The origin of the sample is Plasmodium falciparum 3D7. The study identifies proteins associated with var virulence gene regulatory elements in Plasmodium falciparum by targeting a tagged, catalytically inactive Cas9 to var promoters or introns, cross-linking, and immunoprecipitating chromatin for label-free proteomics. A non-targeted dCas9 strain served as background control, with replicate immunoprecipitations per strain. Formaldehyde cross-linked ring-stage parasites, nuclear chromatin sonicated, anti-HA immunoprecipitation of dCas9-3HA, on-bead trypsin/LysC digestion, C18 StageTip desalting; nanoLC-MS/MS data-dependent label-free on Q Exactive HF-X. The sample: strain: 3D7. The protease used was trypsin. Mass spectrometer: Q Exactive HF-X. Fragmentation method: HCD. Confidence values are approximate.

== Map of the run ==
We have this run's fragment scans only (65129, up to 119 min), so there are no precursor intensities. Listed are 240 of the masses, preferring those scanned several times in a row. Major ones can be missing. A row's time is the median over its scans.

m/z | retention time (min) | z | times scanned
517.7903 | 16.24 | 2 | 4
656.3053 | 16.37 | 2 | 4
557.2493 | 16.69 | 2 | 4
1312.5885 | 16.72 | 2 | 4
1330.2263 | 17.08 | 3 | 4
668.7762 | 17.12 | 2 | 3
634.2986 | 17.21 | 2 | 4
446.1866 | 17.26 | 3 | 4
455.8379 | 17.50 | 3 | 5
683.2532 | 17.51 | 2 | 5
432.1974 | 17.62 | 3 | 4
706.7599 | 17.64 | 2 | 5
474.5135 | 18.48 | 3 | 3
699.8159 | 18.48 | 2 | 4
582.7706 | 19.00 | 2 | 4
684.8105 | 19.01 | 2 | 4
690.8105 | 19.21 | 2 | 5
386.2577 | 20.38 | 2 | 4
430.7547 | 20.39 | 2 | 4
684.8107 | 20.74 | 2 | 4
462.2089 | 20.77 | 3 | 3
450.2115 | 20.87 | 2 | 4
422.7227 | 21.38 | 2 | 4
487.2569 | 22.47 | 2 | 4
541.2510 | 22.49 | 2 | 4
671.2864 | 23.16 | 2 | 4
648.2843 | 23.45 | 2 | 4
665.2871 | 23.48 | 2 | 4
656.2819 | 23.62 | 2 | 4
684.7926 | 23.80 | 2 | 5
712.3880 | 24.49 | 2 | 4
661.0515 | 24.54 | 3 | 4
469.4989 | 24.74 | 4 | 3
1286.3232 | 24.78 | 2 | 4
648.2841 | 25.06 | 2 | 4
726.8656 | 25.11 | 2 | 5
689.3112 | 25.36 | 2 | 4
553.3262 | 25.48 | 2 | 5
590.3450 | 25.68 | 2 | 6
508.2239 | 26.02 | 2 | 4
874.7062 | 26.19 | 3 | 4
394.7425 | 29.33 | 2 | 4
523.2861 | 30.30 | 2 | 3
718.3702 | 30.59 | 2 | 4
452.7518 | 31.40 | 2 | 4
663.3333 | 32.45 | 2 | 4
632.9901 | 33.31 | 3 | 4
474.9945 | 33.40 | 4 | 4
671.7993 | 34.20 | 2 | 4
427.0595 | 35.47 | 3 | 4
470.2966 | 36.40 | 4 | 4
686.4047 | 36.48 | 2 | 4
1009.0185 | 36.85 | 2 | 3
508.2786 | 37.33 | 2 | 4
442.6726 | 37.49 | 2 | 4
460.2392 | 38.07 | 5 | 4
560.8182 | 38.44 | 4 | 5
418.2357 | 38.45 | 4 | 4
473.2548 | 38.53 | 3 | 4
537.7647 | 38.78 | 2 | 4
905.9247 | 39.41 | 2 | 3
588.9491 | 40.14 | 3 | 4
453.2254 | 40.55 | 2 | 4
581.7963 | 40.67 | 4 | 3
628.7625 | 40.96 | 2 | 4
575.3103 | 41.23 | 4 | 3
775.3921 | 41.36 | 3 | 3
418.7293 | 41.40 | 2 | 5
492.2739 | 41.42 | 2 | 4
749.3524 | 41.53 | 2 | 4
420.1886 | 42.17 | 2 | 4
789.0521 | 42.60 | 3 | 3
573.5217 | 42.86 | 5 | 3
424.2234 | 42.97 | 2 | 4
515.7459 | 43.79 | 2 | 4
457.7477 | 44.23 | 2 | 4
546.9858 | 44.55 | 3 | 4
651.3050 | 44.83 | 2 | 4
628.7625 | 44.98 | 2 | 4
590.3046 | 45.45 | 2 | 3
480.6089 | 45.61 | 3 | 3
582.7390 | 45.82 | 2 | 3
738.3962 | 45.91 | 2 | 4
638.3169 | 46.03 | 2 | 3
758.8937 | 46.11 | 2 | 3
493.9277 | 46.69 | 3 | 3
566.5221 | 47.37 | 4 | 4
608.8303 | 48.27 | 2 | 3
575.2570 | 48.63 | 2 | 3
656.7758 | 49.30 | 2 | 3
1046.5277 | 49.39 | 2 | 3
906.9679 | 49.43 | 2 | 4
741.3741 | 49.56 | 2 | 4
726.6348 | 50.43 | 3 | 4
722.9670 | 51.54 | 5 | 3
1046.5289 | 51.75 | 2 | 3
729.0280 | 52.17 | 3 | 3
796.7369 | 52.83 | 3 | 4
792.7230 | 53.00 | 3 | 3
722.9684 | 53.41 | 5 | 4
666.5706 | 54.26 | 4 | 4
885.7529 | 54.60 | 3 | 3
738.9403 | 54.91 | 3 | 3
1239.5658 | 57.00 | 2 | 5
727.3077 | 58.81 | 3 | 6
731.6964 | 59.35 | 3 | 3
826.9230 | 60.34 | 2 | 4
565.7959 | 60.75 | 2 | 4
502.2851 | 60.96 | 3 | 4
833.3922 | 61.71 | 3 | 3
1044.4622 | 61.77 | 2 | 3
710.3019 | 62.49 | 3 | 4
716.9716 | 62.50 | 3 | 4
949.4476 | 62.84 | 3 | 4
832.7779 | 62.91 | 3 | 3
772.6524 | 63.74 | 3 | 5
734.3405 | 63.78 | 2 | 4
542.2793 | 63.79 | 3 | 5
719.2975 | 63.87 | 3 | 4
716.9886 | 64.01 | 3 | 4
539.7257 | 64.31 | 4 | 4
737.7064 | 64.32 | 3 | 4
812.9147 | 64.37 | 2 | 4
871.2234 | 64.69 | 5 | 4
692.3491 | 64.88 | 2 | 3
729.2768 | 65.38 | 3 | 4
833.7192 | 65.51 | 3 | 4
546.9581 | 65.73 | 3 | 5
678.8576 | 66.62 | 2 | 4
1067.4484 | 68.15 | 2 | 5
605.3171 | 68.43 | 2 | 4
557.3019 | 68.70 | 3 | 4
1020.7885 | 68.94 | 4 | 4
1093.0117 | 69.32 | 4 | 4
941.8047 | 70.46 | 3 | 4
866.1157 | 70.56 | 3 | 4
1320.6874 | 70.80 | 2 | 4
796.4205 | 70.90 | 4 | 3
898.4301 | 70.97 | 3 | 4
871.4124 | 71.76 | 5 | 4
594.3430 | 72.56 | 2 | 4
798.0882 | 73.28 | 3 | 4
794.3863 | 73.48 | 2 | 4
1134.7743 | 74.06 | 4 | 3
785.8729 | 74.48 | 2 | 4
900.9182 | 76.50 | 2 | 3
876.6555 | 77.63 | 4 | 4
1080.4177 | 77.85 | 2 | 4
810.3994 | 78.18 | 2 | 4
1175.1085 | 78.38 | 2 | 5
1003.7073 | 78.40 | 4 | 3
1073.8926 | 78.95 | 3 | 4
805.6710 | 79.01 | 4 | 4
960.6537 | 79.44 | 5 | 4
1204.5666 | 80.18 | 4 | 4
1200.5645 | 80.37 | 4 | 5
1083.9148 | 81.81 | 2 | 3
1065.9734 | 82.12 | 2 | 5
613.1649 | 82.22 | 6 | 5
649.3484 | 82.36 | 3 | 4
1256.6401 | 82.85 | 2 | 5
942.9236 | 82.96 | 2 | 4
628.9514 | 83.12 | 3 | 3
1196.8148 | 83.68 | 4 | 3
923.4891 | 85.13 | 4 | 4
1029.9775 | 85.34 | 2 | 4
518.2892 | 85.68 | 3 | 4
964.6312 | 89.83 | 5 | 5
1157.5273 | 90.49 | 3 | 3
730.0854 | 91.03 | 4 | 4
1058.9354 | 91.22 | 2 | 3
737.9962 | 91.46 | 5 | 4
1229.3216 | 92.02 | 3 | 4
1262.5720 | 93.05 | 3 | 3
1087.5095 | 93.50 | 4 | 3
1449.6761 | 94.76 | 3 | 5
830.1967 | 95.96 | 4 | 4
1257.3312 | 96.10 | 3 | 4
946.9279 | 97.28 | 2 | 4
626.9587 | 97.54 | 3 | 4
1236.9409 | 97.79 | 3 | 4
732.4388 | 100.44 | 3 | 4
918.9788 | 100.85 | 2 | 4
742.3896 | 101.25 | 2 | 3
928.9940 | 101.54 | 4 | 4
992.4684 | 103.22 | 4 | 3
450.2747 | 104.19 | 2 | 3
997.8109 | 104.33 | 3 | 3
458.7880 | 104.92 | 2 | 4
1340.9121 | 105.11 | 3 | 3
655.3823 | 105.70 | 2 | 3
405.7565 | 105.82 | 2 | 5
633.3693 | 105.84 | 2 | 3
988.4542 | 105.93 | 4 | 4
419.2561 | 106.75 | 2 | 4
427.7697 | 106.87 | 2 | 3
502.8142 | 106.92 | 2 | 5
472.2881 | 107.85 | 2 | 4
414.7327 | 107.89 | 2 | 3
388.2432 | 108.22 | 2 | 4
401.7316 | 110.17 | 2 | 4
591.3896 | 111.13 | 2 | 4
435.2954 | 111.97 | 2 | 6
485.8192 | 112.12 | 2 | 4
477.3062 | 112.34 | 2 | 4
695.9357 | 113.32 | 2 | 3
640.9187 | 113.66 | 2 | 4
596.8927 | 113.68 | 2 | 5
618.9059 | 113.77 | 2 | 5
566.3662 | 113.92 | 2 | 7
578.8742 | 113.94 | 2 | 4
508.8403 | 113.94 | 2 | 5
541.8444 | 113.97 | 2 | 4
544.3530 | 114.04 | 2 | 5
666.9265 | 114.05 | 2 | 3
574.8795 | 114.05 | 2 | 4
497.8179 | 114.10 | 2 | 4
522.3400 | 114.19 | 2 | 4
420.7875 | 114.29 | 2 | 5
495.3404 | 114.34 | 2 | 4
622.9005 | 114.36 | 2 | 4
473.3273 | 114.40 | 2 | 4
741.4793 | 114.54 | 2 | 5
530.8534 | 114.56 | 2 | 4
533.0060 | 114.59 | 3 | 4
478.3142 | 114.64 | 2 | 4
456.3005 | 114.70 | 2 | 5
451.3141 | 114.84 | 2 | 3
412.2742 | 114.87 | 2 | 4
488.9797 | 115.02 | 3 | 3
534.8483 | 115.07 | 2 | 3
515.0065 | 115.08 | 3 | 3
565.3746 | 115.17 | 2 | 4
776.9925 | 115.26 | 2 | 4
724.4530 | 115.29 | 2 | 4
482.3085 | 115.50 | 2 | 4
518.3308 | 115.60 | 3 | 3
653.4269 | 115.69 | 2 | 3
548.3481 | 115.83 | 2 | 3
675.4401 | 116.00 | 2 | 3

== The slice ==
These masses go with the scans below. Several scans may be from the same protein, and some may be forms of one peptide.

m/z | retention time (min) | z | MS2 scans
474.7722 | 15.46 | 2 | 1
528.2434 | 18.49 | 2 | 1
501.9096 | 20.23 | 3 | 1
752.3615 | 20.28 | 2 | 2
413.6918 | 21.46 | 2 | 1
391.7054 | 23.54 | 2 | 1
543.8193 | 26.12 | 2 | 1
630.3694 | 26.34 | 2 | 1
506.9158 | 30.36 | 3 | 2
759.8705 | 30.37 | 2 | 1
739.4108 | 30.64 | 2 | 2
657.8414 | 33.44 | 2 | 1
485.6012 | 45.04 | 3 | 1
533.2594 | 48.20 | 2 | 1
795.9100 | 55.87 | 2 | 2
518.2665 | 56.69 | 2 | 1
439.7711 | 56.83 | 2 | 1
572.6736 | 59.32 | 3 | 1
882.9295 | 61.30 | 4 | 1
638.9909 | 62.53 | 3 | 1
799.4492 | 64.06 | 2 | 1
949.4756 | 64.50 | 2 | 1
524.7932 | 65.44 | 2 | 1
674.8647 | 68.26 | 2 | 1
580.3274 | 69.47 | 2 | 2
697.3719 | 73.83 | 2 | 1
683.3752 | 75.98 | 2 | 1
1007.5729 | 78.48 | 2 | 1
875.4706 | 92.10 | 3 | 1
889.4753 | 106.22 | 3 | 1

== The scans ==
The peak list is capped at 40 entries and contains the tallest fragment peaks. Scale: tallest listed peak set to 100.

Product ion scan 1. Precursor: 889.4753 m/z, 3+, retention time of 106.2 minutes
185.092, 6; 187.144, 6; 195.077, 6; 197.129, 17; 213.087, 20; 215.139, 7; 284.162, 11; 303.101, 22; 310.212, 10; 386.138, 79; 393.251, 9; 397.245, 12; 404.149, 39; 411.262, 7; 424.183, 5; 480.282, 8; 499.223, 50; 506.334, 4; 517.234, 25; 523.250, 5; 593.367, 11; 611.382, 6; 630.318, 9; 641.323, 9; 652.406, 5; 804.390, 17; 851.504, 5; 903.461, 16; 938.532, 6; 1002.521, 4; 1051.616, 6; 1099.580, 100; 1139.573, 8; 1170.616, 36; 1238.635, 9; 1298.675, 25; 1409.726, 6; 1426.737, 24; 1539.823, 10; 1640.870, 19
Match: [Acetyl]-METIISPVITLQQAPVVYTTTYR 0.99
What each peak is:
185.09 → int. SP
187.14 → int. TI-CO
197.13 → int. PV
215.14 → int. TI
284.16 → int. SPV
303.10 → b2+
310.21 → int. PVI
386.14 → b3-H2O+
397.25 → int. ISPV
404.15 → b3+
411.26 → int. IISP
499.22 → b4-H2O+
517.23 → b4+
523.25 → y4-NH3+
630.32 → b5+
641.32 → y5+
652.41 → int. PVITLQ
804.39 → y6+
903.46 → y7+
1002.52 → y8+
1099.58 → y9+
1170.62 → y10+
1298.68 → y11+
1426.74 → y12+
1539.82 → y13+
1640.87 → y14+

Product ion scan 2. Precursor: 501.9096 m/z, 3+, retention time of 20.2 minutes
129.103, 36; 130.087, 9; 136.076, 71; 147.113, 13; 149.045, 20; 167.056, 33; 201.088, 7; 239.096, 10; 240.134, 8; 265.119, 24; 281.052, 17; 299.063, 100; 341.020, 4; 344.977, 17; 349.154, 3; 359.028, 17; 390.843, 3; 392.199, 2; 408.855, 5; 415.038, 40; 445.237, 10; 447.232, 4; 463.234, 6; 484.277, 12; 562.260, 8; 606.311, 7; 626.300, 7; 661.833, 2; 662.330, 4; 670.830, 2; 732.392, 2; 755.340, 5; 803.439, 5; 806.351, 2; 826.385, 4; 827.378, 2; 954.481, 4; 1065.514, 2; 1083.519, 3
Match: YEKEKAEYANMK 0.99
What each peak is:
129.10 → y1-H2O+
130.09 → y1-NH3+
136.08 → imm Y
147.11 → y1+
265.12 → a2+
349.15 → int. YAN
392.20 → y3+
463.23 → y4+
606.31 → y10++
626.30 → y5+
661.83 → y11-H2O++
670.83 → y11++
755.34 → y6+
826.39 → y7+
954.48 → y8+
1065.51 → y9-H2O+
1083.52 → y9+

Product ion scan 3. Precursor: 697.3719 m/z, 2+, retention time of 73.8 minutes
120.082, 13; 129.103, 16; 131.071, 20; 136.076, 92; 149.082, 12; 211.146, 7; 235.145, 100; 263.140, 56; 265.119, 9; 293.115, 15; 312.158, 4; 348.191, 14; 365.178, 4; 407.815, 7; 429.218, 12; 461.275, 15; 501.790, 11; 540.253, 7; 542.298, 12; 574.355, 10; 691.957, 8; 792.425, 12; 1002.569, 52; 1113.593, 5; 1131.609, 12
Match: VYEPLW[Dioxidation]LIGSGK 0.90
What each peak is:
129.10 → y1-H2O+
136.08 → imm Y
211.15 → int. PL
235.15 → a2+
263.14 → b2+
265.12 → int. YE-CO
293.12 → int. YE
348.19 → y4+
429.22 → int. PLW[Dioxidation]
461.28 → y5+
501.79 → y9++
542.30 → int. PLW[Dioxidation]L
574.36 → y6+
792.43 → y7+
1002.57 → y9+
1113.59 → y10-H2O+
1131.61 → y10+

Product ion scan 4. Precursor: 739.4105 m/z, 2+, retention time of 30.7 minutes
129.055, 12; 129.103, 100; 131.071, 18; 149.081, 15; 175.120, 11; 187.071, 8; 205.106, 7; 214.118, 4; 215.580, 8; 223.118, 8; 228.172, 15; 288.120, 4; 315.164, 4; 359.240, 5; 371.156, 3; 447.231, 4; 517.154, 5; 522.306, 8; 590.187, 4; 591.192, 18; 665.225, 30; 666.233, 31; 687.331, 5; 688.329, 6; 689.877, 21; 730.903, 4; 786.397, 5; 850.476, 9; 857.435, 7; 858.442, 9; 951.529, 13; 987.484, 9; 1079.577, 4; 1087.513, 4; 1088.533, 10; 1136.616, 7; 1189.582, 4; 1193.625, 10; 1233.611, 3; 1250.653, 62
Match: VKGGGQTSQIYAIR 0.99
What each peak is:
175.12 → y1+
228.17 → b2+
359.24 → y3+
522.31 → y4+
689.88 → y13++
730.90 → precursor-NH3++
850.48 → y7+
951.53 → y8+
1079.58 → y9+
1136.62 → y10+
1193.63 → y11+
1233.61 → y12-NH3+
1250.65 → y12+

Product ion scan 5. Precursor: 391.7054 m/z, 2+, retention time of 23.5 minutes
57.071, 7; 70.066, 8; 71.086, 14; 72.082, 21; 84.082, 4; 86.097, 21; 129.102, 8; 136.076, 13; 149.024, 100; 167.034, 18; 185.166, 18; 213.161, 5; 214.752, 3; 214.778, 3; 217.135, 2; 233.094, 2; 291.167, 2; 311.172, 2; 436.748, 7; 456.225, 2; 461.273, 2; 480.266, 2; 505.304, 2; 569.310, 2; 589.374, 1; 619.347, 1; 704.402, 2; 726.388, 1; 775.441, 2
Match: YNITGSK 0.70
What each peak is:
84.08 → imm K-NH3
86.10 → imm L/I
129.10 → y1-H2O+
136.08 → imm Y
291.17 → y3+
505.30 → y5+
619.35 → y6+

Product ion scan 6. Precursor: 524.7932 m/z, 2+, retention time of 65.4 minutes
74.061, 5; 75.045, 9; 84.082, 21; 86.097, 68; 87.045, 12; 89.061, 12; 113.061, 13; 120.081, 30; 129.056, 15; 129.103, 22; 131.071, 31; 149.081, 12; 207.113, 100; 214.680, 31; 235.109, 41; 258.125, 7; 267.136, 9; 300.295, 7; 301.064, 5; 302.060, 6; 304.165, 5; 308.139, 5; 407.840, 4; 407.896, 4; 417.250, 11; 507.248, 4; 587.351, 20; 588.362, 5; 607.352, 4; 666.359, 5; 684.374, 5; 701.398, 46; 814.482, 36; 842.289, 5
Match: SFLNGLIER 0.99
What each peak is:
86.10 → imm L/I
120.08 → imm F
207.11 → a2+
235.11 → b2+
304.17 → y2+
417.25 → y3+
587.35 → y5+
684.37 → y6-NH3+
701.40 → y6+
814.48 → y7+

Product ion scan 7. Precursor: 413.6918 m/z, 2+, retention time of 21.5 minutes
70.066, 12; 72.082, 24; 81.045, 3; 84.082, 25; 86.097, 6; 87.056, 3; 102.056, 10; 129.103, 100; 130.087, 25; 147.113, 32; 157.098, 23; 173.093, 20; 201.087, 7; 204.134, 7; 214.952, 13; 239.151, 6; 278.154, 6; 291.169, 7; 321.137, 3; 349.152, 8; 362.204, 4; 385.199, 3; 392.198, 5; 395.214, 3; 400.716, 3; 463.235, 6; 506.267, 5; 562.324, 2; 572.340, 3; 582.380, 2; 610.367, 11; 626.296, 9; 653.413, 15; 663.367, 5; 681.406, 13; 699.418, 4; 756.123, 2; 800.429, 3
Against scan 2, the neutral mass is about 677.34 Da lighter. The peaks in common include scan 2's y1+, y3+, y4+ and y5+.
Match: AEYANMK 0.99
What each peak is:
84.08 → imm K-NH3
87.06 → imm N
102.06 → imm E
129.10 → y1-H2O+
130.09 → y1-NH3+
147.11 → y1+
173.09 → a2+
201.09 → b2+
278.15 → y2+
349.15 → int. YAN
392.20 → y3+
463.24 → y4+
626.30 → y5+
Looks chimeric with: GVAPNHTSLASGK (3+), giving b2+ 157.10, y2+ 204.13, y3+ 291.17, y4+ 362.20, y6+ 562.32, y7+ 663.37, y8+ 800.43

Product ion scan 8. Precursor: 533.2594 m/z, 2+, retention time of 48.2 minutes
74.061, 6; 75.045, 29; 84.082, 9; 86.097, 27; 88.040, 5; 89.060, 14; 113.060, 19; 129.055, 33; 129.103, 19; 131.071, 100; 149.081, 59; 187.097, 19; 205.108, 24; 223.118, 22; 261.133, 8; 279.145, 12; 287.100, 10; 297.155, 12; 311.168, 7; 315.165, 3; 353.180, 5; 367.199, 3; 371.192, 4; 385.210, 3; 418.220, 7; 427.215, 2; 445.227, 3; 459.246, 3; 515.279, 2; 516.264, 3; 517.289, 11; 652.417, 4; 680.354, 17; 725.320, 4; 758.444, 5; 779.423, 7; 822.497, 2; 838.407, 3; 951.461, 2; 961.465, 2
Match: NGDVYVWGR 0.90
What each peak is:
88.04 → imm D
287.10 → b3+
418.22 → y3+
517.29 → y4+
680.35 → y5+
779.42 → y6+
951.46 → y8+

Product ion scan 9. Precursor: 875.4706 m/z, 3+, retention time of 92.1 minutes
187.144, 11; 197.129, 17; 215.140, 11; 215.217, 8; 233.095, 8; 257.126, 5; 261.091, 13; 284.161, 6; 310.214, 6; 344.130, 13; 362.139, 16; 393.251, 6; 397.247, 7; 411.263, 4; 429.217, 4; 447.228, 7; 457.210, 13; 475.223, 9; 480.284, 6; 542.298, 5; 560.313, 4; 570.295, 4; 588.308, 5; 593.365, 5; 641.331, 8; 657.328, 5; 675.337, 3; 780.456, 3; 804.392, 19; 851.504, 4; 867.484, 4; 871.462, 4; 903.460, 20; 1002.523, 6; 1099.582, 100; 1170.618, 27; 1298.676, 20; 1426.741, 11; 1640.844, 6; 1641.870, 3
Compared with scan 1, the neutral mass is about 42.01 Da lighter. Shared peaks include that scan's y5+, y6+, y7+, y8+, y9+, y10+, y11+ and y12+. Shifted by that mass: that scan's b2+ to 261.09, b3+ to 362.14, b4+ to 475.22, b5+ to 588.31.
Match: METIISPVITLQQAPVVYTTTYR 0.99
What each peak is:
187.14 → int. TI-CO
197.13 → int. PV
215.14 → int. TI
233.10 → a2+
257.13 → int. QQ
261.09 → b2+
284.16 → int. SPV
310.21 → int. PVI
344.13 → b3-H2O+
362.14 → b3+
397.25 → int. ISPV
411.26 → int. IISP
447.23 → a4+
457.21 → b4-H2O+
475.22 → b4+
560.31 → a5+
570.30 → b5-H2O+
588.31 → b5+
641.33 → y5+
657.33 → b6-H2O+
675.34 → b6+
804.39 → y6+
871.46 → b8+
903.46 → y7+
1002.52 → y8+
1099.58 → y9+
1170.62 → y10+
1298.68 → y11+
1426.74 → y12+

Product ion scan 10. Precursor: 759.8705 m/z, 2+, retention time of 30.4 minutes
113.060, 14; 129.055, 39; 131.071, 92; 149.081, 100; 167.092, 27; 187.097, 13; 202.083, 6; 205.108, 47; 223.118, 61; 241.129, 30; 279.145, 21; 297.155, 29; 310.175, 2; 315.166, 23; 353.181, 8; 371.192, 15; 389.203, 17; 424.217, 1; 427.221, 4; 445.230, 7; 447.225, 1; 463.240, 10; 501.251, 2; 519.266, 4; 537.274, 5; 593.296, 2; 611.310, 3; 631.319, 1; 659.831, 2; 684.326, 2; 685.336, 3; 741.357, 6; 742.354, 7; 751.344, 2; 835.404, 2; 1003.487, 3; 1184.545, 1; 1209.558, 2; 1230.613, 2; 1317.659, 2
Match: NSSNIYRPYNYK 0.90
What each peak is:
202.08 → b2+
310.18 → y2+
424.22 → y3+
684.33 → y5+
751.34 → precursor-NH3++
835.40 → b7+
1003.49 → y7+
1209.56 → b10+
1230.61 → y9+
1317.66 → y10+

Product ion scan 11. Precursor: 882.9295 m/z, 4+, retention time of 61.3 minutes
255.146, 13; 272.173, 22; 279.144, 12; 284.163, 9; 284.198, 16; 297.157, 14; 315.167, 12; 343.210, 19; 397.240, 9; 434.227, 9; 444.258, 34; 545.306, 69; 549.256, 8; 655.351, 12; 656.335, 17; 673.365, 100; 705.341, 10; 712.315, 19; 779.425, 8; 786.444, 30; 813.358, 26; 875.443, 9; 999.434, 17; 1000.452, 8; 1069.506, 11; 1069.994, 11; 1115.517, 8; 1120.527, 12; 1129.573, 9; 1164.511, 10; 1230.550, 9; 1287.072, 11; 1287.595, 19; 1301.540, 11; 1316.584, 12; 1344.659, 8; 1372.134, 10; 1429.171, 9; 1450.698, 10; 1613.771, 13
Match: AVLNSIQEEHDVEDAHKYYSADDLLQTTAPR 0.90
What each peak is:
255.15 → y2-NH3+
272.17 → y2+
284.20 → b3+
297.16 → int. LNS-H2O
315.17 → int. LNS
343.21 → y3+
444.26 → y4+
545.31 → y5+
655.35 → y6-H2O+
656.34 → y6-NH3+
673.37 → y6+
786.44 → y7+
1372.13 → b24++

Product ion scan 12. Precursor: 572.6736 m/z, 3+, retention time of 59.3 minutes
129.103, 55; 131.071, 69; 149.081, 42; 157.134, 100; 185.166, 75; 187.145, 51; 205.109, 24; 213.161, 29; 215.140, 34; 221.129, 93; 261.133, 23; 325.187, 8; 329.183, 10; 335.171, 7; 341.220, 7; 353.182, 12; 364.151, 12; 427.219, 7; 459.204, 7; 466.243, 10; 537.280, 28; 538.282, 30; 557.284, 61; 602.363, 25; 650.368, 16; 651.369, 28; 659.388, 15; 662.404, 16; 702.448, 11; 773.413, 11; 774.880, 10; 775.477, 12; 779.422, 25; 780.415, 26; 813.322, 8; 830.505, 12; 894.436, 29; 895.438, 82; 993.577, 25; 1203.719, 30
Match: AITLNPLYQNSLIKK 0.90
What each peak is:
129.10 → y1-H2O+
157.13 → a2+
602.36 → y10++
650.37 → y11-H2O++
659.39 → y11++
702.45 → y6+
830.51 → y7+
993.58 → y8+
1203.72 → y10+

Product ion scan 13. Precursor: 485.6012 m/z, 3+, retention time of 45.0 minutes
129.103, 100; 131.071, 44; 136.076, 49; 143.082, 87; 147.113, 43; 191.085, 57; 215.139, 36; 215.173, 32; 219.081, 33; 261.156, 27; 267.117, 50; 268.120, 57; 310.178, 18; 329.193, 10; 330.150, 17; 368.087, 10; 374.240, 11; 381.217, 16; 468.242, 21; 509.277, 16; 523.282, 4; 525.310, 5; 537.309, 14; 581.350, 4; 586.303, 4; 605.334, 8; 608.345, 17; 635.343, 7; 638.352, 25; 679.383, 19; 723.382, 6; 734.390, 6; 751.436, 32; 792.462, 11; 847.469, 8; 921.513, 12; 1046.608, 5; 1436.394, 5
Match: LEYKEIAVQAYK 0.99
What each peak is:
129.10 → y1-H2O+
136.08 → imm Y
147.11 → y1+
215.14 → a2+
310.18 → y2+
381.22 → y3+
509.28 → y4+
525.31 → y9++
608.35 → y5+
679.38 → y6+
792.46 → y7+
847.47 → b7+
921.51 → y8+

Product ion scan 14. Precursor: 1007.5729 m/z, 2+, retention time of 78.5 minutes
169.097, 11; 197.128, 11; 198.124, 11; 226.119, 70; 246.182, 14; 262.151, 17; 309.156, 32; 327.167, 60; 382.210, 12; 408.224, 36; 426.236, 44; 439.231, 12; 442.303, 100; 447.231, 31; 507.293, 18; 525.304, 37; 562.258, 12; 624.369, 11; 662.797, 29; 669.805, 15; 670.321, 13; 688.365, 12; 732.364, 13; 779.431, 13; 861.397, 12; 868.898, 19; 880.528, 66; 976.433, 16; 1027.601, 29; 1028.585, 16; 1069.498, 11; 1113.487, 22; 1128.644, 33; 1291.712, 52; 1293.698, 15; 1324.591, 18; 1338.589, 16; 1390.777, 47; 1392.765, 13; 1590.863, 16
Match: VVPQTVVYTFPNNIPVVK 0.99
What each peak is:
197.13 → int. VP
198.12 → int. PQ-CO
226.12 → int. PQ
246.18 → y2+
309.16 → int. PQT-H2O
327.17 → int. PQT
426.24 → int. VPQT
439.23 → int. PNNI
442.30 → y4+
507.29 → b5-H2O+
525.30 → b5+
624.37 → b6+
688.37 → int. PQTVVY
880.53 → y8+
1027.60 → y9+
1128.64 → y10+
1291.71 → y11+
1390.78 → y12+

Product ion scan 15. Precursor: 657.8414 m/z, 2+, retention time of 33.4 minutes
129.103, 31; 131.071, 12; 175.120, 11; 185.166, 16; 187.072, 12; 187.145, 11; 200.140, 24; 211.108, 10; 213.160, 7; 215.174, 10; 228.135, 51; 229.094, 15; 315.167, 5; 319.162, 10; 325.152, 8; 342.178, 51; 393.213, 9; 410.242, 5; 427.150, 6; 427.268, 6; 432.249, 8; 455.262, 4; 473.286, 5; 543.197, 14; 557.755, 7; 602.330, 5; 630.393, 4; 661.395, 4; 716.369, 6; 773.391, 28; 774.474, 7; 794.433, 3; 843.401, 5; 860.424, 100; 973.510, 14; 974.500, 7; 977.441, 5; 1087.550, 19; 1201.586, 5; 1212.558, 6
Match: INNISGNENALR 0.99
What each peak is:
175.12 → y1+
200.14 → a2+
211.11 → b2-NH3+
228.14 → b2+
229.09 → int. NN
315.17 → int. NIS
325.15 → b3-NH3+
342.18 → b3+
427.27 → a4+
455.26 → b4+
473.29 → y4+
602.33 → y5+
716.37 → y6+
773.39 → y7+
843.40 → y8-NH3+
860.42 → y8+
973.51 → y9+
1087.55 → y10+
1201.59 → y11+

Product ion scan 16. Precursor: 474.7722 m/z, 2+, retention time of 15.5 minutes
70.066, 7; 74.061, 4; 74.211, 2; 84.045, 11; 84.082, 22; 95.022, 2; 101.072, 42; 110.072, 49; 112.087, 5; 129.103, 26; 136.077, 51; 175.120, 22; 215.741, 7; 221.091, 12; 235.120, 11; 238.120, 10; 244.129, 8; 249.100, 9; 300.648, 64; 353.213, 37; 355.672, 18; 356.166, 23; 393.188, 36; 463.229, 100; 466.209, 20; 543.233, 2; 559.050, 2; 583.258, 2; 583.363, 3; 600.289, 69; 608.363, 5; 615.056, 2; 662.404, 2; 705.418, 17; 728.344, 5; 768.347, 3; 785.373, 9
Match: KDPHAPKR 0.90
What each peak is:
70.07 → imm P
84.08 → imm K-NH3
110.07 → imm H
112.09 → imm R-NH3
175.12 → y1+
244.13 → b2+
353.21 → y6++
608.36 → y5+
705.42 → y6+

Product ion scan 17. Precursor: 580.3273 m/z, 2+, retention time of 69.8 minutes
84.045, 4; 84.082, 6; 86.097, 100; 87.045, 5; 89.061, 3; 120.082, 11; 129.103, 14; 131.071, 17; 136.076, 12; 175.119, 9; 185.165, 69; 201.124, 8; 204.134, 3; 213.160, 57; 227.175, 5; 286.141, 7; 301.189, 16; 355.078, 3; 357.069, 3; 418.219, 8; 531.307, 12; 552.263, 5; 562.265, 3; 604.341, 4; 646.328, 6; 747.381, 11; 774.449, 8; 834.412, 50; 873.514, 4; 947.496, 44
Match: VLISTDIWGR 0.99
What each peak is:
86.10 → imm L/I
175.12 → y1+
185.17 → a2+
201.12 → int. IS
213.16 → b2+
227.18 → int. LI
418.22 → y3+
531.31 → y4+
646.33 → y5+
747.38 → y6+
834.41 → y7+
947.50 → y8+

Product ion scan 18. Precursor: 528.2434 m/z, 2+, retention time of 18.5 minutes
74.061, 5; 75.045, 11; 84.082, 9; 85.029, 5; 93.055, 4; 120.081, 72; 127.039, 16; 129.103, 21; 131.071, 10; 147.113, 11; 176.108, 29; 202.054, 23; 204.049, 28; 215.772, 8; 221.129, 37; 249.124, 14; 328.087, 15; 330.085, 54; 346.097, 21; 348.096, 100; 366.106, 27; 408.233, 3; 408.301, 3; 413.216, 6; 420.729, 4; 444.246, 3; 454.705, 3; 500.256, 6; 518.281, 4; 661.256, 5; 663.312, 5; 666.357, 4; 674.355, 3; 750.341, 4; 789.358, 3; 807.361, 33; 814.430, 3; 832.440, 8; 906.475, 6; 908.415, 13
Match: FTGSYSHEK 0.99
What each peak is:
74.06 → imm T
84.08 → imm K-NH3
120.08 → imm F
129.10 → y1-H2O+
147.11 → y1+
221.13 → a2+
249.12 → b2+
413.22 → y3+
663.31 → y5+
750.34 → y6+
789.36 → y7-H2O+
807.36 → y7+
908.42 → y8+

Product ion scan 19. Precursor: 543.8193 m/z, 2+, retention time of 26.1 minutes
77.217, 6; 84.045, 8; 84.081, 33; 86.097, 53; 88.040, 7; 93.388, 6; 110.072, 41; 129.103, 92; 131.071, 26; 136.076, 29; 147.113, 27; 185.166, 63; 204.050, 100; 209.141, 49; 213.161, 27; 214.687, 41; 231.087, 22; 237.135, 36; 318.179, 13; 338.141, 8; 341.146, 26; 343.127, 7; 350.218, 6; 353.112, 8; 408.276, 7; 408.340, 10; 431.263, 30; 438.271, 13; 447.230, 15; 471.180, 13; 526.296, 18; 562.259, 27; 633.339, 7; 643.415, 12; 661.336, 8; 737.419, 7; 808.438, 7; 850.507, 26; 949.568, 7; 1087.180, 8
Match: HVILADYKK 0.85
What each peak is:
84.08 → imm K-NH3
86.10 → imm L/I
88.04 → imm D
110.07 → imm H
129.10 → y1-H2O+
136.08 → imm Y
147.11 → y1+
209.14 → a2+
237.14 → b2+
350.22 → b3+
438.27 → y3+
737.42 → y6+
850.51 → y7+
949.57 → y8+

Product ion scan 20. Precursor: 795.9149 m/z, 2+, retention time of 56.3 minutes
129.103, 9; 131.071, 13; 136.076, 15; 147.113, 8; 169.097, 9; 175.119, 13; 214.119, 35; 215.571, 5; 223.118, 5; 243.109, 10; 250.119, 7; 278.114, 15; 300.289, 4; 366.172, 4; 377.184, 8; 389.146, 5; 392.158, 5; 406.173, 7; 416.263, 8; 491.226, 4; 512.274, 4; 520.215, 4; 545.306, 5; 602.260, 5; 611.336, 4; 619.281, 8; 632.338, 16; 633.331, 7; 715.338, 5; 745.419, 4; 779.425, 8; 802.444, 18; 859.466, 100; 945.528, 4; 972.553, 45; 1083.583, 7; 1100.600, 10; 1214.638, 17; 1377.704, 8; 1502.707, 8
Match: VNYNQIGGLSEQIR 0.99
What each peak is:
136.08 → imm Y
175.12 → y1+
214.12 → b2+
243.11 → int. NQ
250.12 → int. NY-CO
278.11 → int. NY
377.18 → b3+
392.16 → int. NYN
406.17 → int. YNQ
416.26 → y3+
491.23 → b4+
520.22 → int. NYNQ
545.31 → y4+
602.26 → b5-NH3+
619.28 → b5+
632.34 → y5+
715.34 → b6-NH3+
745.42 → y6+
802.44 → y7+
859.47 → y8+
972.55 → y9+
1083.58 → y10-NH3+
1100.60 → y10+
1377.70 → y12+

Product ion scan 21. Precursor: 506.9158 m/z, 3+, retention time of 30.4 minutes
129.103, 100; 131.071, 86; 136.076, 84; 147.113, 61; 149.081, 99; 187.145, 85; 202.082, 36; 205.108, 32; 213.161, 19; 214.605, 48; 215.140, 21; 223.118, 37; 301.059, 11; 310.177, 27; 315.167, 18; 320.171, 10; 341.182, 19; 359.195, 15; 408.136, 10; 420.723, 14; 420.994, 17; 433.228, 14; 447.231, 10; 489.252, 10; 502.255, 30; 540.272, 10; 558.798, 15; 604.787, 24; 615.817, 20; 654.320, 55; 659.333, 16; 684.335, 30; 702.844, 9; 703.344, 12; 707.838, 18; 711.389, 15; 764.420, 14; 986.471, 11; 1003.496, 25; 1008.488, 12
Same neutral mass as scan 10, at another charge and at about the same time. Recurring here: scan 10's b2+, y2+, y5+ and y7+.
Match: NSSNIYRPYNYK 0.99
What each peak is:
129.10 → y1-H2O+
136.08 → imm Y
147.11 → y1+
202.08 → b2+
310.18 → y2+
315.17 → int. SNI
420.72 → y6++
502.26 → y7++
558.80 → y8++
615.82 → y9++
659.33 → y10++
684.34 → y5+
702.84 → y11++
703.34 → y11++ isotope
986.47 → y7-NH3+
1003.50 → y7+

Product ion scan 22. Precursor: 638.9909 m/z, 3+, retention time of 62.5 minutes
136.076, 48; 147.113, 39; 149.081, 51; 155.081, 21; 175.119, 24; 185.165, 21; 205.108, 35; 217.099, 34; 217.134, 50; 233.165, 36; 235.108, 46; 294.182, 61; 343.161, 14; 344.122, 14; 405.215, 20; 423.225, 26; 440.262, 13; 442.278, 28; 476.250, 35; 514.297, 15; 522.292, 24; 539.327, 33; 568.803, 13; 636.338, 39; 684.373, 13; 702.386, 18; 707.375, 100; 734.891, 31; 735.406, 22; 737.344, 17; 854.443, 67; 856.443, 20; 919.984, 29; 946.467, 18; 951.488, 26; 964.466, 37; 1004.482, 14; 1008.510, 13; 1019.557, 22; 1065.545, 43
Match: FDSTKGTIGGPFANVEFK 0.98
What each peak is:
147.11 → y1+
155.08 → int. GP
235.11 → a2+
294.18 → y2+
343.16 → int. NVE
405.22 → y3-H2O+
423.23 → y3+
476.25 → y8++
522.29 → y4+
636.34 → y5+
707.38 → y6+
737.34 → b7+
854.44 → y7+
946.47 → b10-H2O+
951.49 → y8+
964.47 → b10+
1008.51 → y9+
1065.55 → y10+

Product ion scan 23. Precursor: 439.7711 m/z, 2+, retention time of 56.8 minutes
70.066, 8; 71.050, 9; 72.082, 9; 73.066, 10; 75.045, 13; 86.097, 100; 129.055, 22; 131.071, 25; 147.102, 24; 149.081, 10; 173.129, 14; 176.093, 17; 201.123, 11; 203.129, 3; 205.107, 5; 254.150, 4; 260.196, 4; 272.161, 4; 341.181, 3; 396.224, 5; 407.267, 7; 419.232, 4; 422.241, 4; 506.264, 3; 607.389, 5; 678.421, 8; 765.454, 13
Match: ISASIFLK 0.99
What each peak is:
86.10 → imm L/I
173.13 → a2+
201.12 → b2+
254.15 → b3-H2O+
260.20 → y2+
272.16 → b3+
341.18 → b4-H2O+
407.27 → y3+
419.23 → int. ASIF
607.39 → y5+
678.42 → y6+
765.45 → y7+

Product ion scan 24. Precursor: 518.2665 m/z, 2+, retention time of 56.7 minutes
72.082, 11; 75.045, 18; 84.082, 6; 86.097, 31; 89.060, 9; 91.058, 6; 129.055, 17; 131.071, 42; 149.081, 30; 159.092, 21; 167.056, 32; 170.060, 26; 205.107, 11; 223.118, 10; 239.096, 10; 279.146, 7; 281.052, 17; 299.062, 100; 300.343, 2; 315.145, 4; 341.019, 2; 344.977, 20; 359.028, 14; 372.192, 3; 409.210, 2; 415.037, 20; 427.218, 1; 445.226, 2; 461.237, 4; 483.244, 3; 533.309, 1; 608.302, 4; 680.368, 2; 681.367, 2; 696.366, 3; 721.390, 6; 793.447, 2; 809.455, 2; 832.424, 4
Match: WQLFAENK 0.90
What each peak is:
84.08 → imm K-NH3
86.10 → imm L/I
159.09 → imm W
315.15 → b2+
372.19 → y3-H2O+
461.24 → y4+
608.30 → y5+
721.39 → y6+
832.42 → y7-NH3+

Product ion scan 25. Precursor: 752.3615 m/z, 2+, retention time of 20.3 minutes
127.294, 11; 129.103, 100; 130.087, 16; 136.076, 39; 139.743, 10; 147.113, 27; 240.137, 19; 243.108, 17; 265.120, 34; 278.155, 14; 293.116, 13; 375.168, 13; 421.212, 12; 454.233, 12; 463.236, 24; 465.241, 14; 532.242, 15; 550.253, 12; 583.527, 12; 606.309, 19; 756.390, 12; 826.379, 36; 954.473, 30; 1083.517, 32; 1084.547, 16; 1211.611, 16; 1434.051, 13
Same neutral mass as scan 2, in a different charge state and at about the same time. The peaks in common include that scan's y1+, y4+, y7+, y8+, y9+ and y10++.
Match: YEKEKAEYANMK 0.99
What each peak is:
129.10 → y1-H2O+
130.09 → y1-NH3+
136.08 → imm Y
147.11 → y1+
265.12 → a2+
278.16 → y2+
293.12 → b2+
375.17 → y3-NH3+
421.21 → b3+
463.24 → y4+
532.24 → b4-H2O+
550.25 → b4+
606.31 → y10++
826.38 → y7+
954.47 → y8+
1083.52 → y9+
1211.61 → y10+

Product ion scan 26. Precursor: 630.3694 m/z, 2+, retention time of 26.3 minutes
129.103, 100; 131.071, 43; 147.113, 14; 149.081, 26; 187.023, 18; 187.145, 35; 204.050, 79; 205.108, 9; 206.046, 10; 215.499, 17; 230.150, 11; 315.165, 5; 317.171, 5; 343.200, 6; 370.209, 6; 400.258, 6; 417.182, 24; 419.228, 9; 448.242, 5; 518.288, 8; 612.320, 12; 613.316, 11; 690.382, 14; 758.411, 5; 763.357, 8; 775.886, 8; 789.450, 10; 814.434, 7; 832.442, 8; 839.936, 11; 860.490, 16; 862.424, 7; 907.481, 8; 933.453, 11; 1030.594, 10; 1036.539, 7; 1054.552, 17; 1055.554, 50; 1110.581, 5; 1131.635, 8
Match: KTAVAVATVTNGK 0.99
What each peak is:
129.10 → y1-H2O+
147.11 → y1+
230.15 → b2+
400.26 → b4+
419.23 → y4+
518.29 → y5+
690.38 → y7+
789.45 → y8+
860.49 → y9+
1030.59 → y11+
1131.64 → y12+

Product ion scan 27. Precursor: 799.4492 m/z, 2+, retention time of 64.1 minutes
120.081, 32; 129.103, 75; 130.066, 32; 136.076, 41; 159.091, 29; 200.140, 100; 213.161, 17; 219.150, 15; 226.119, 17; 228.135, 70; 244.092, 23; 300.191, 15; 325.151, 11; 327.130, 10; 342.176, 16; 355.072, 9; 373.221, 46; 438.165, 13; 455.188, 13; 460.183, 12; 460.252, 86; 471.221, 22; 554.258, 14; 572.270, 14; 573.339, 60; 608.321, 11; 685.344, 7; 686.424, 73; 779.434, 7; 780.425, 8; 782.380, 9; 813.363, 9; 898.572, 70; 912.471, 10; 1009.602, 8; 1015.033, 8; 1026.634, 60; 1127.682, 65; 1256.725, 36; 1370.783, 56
Match: NLNETQVIILSPTR 0.99
What each peak is:
200.14 → a2+
213.16 → int. VI
228.14 → b2+
244.09 → int. NE
325.15 → b3-NH3+
342.18 → b3+
373.22 → y3+
460.25 → y4+
471.22 → b4+
554.26 → b5-H2O+
572.27 → b5+
573.34 → y5+
686.42 → y6+
898.57 → y8+
1009.60 → y9-NH3+
1026.63 → y9+
1127.68 → y10+
1256.73 → y11+

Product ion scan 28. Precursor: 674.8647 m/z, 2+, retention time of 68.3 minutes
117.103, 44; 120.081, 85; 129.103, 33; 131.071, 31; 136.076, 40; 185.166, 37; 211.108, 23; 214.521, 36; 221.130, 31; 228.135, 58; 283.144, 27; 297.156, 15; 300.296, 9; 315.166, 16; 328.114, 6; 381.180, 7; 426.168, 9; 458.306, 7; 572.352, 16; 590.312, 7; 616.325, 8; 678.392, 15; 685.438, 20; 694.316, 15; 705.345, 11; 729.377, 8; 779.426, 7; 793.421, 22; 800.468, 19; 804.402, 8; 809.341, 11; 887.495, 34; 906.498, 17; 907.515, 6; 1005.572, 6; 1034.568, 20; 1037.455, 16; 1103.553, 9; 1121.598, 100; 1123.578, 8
Match: VQSFSDINGLLR 0.99
What each peak is:
120.08 → imm F
211.11 → b2-NH3+
228.14 → b2+
297.16 → b3-H2O+
315.17 → b3+
458.31 → y4+
572.35 → y5+
616.33 → y11-H2O++
685.44 → y6+
800.47 → y7+
887.50 → y8+
1034.57 → y9+
1121.60 → y10+

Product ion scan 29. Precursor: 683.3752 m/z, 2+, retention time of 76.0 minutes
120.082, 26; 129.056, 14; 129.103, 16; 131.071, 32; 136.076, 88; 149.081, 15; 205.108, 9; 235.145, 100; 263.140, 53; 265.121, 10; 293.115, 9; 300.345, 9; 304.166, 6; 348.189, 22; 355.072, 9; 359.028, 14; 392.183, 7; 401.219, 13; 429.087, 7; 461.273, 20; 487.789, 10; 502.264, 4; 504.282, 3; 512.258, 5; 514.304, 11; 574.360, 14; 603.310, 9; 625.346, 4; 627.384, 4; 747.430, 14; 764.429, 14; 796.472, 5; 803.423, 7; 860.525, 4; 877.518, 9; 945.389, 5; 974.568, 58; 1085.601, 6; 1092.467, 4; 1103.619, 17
Against scan 3, the neutral mass is about 27.99 Da lighter. Recurring here: scan 3's b2+, y4+, y5+ and y6+. Shifted by that mass, divided by the ion's charge: that scan's y7+ to 764.43, y9+ to 974.57, y9++ to 487.79, y10+ to 1103.62.
Match: VYEPLW[Trp->Kynurenin]LIGSGK 0.90
What each peak is:
129.10 → y1-H2O+
136.08 → imm Y
235.15 → a2+
263.14 → b2+
265.12 → int. YE-CO
293.12 → int. YE
304.17 → int. LW[Trp->Kynurenin]
348.19 → y4+
392.18 → b3+
401.22 → int. PLW[Trp->Kynurenin]
461.27 → y5+
487.79 → y9++
514.30 → int. PLW[Trp->Kynurenin]L
574.36 → y6+
764.43 → y7+
877.52 → y8+
974.57 → y9+
1085.60 → y10-H2O+
1103.62 → y10+

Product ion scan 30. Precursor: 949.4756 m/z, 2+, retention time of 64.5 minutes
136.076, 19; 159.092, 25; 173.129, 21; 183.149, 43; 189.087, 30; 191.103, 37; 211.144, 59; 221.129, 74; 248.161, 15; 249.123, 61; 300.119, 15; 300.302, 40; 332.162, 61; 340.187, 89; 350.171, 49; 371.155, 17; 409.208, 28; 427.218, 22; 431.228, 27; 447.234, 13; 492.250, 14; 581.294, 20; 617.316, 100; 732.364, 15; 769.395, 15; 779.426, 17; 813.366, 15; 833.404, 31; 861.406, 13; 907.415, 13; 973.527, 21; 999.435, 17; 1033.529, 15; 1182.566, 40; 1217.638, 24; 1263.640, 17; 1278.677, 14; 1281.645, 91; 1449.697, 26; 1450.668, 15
Match: no peptide assigned

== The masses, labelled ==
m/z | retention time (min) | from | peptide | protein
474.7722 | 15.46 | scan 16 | KDPHAPKR | High mobility group protein B1 (Q8I616)
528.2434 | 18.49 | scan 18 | FTGSYSHEK | HK
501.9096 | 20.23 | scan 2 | YEKEKAEYANMK | High mobility group protein B1 (Q8I616)
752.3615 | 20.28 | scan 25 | YEKEKAEYANMK | High mobility group protein B1 (Q8I616)
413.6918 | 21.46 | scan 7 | AEYANMK | High mobility group protein B1 (Q8I616)
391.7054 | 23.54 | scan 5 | YNITGSK (uncertain) | SHMT, if the peptide is right
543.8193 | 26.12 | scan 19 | HVILADYKK | Acyl-CoA synthetase (Q8I535)
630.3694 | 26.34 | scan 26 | KTAVAVATVTNGK | 40S ribosomal protein S16, putative (Q8IAX5)
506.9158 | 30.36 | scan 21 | NSSNIYRPYNYK | Acyl-CoA synthetase (Q8I535)
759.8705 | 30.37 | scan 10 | NSSNIYRPYNYK | Acyl-CoA synthetase (Q8I535)
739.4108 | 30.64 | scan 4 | VKGGGQTSQIYAIR | 40S ribosomal protein S16, putative (Q8IAX5)
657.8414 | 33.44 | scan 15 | INNISGNENALR | Tudor staphylococcal nuclease (Q8II01)
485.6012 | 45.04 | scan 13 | LEYKEIAVQAYK | Tudor staphylococcal nuclease (Q8II01)
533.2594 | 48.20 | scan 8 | NGDVYVWGR | UVB-resistance protein UVR8 homologue (Q8IHZ1)
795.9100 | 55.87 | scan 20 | VNYNQIGGLSEQIR | 26S protease regulatory subunit 10B, putative (Q8IEQ1)
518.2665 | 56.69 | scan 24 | WQLFAENK | Ribosome biogenesis regulatory protein (Q8IIB5)
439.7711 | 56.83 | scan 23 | ISASIFLK | Importin-7, putative (C0H4L1)
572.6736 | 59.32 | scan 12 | AITLNPLYQNSLIKK | UVB-resistance protein UVR8 homologue (Q8IHZ1)
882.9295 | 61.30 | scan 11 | AVLNSIQEEHDVEDAHKYYSADDLLQTTAPR | At4g15545-like C-terminal domain-containing protein (Q8I308)
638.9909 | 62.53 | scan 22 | FDSTKGTIGGPFANVEFK | Acyl-CoA synthetase (Q8I535)
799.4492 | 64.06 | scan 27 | NLNETQVIILSPTR | RNA helicase (Q8IFN9)
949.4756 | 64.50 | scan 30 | unknown | -
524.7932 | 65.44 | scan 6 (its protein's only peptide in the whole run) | SFLNGLIER | Splicing factor 3A subunit 1, putative (Q8IK93) (rests on one peptide)
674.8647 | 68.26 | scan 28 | VQSFSDINGLLR | Importin-7, putative (C0H4L1)
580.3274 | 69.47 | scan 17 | VLISTDIWGR | RNA helicase (Q8IFN9)
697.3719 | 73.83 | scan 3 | VYEPLW[Dioxidation]LIGSGK | 40S ribosomal protein S16, putative (Q8IAX5)
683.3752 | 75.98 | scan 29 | VYEPLW[Trp->Kynurenin]LIGSGK | 40S ribosomal protein S16, putative (Q8IAX5)
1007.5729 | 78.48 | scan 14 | VVPQTVVYTFPNNIPVVK | Uncharacterized protein (C0H5B0)
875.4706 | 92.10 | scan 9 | METIISPVITLQQAPVVYTTTYR | Uncharacterized protein (C0H5B0)
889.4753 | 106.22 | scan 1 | [Acetyl]-METIISPVITLQQAPVVYTTTYR | Uncharacterized protein (C0H5B0)

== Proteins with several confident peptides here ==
- Scans 1, 9 and 14: 2 peptides of Uncharacterized protein (PF3D7_1312500, C0H5B0). These scans cover residues 1-41 of its 65 residues.
- Scans 2, 7, 16 and 25: 3 peptides of High mobility group protein B1 (PF3D7_1202900, Q8I616). These scans cover residues 16-23 and 83-94 of its 97 residues.
- Scans 3, 4, 26 and 29: 3 peptides of 40S ribosomal protein S16, putative (PF3D7_0813900, Q8IAX5). These scans cover residues 15-27, 49-60 and 70-83 of its 144 residues.
- Scans 8 and 12: 2 peptides of UVB-resistance protein UVR8 homologue (PF3D7_1137400, Q8IHZ1). These scans cover residues 260-268 and 335-349 of its 425 residues.
- Scans 10, 19, 21 and 22: 3 peptides of Acyl-CoA synthetase (PF3D7_1238800, Q8I535). These scans cover residues 45-56, 564-581 and 773-781 of its 792 residues.
- Scans 13 and 15: 2 peptides of Tudor staphylococcal nuclease (PF3D7_1136300, Q8II01). These scans cover residues 660-671 and 767-778 of its 1098 residues.
- Scans 17 and 27: 2 peptides of RNA helicase (PF3D7_0422700, Q8IFN9). These scans cover residues 82-95 and 309-318 of its 390 residues.
- Scans 23 and 28: 2 peptides of Importin-7, putative (PF3D7_0706000, C0H4L1). These scans cover residues 61-68 and 520-531 of its 1229 residues.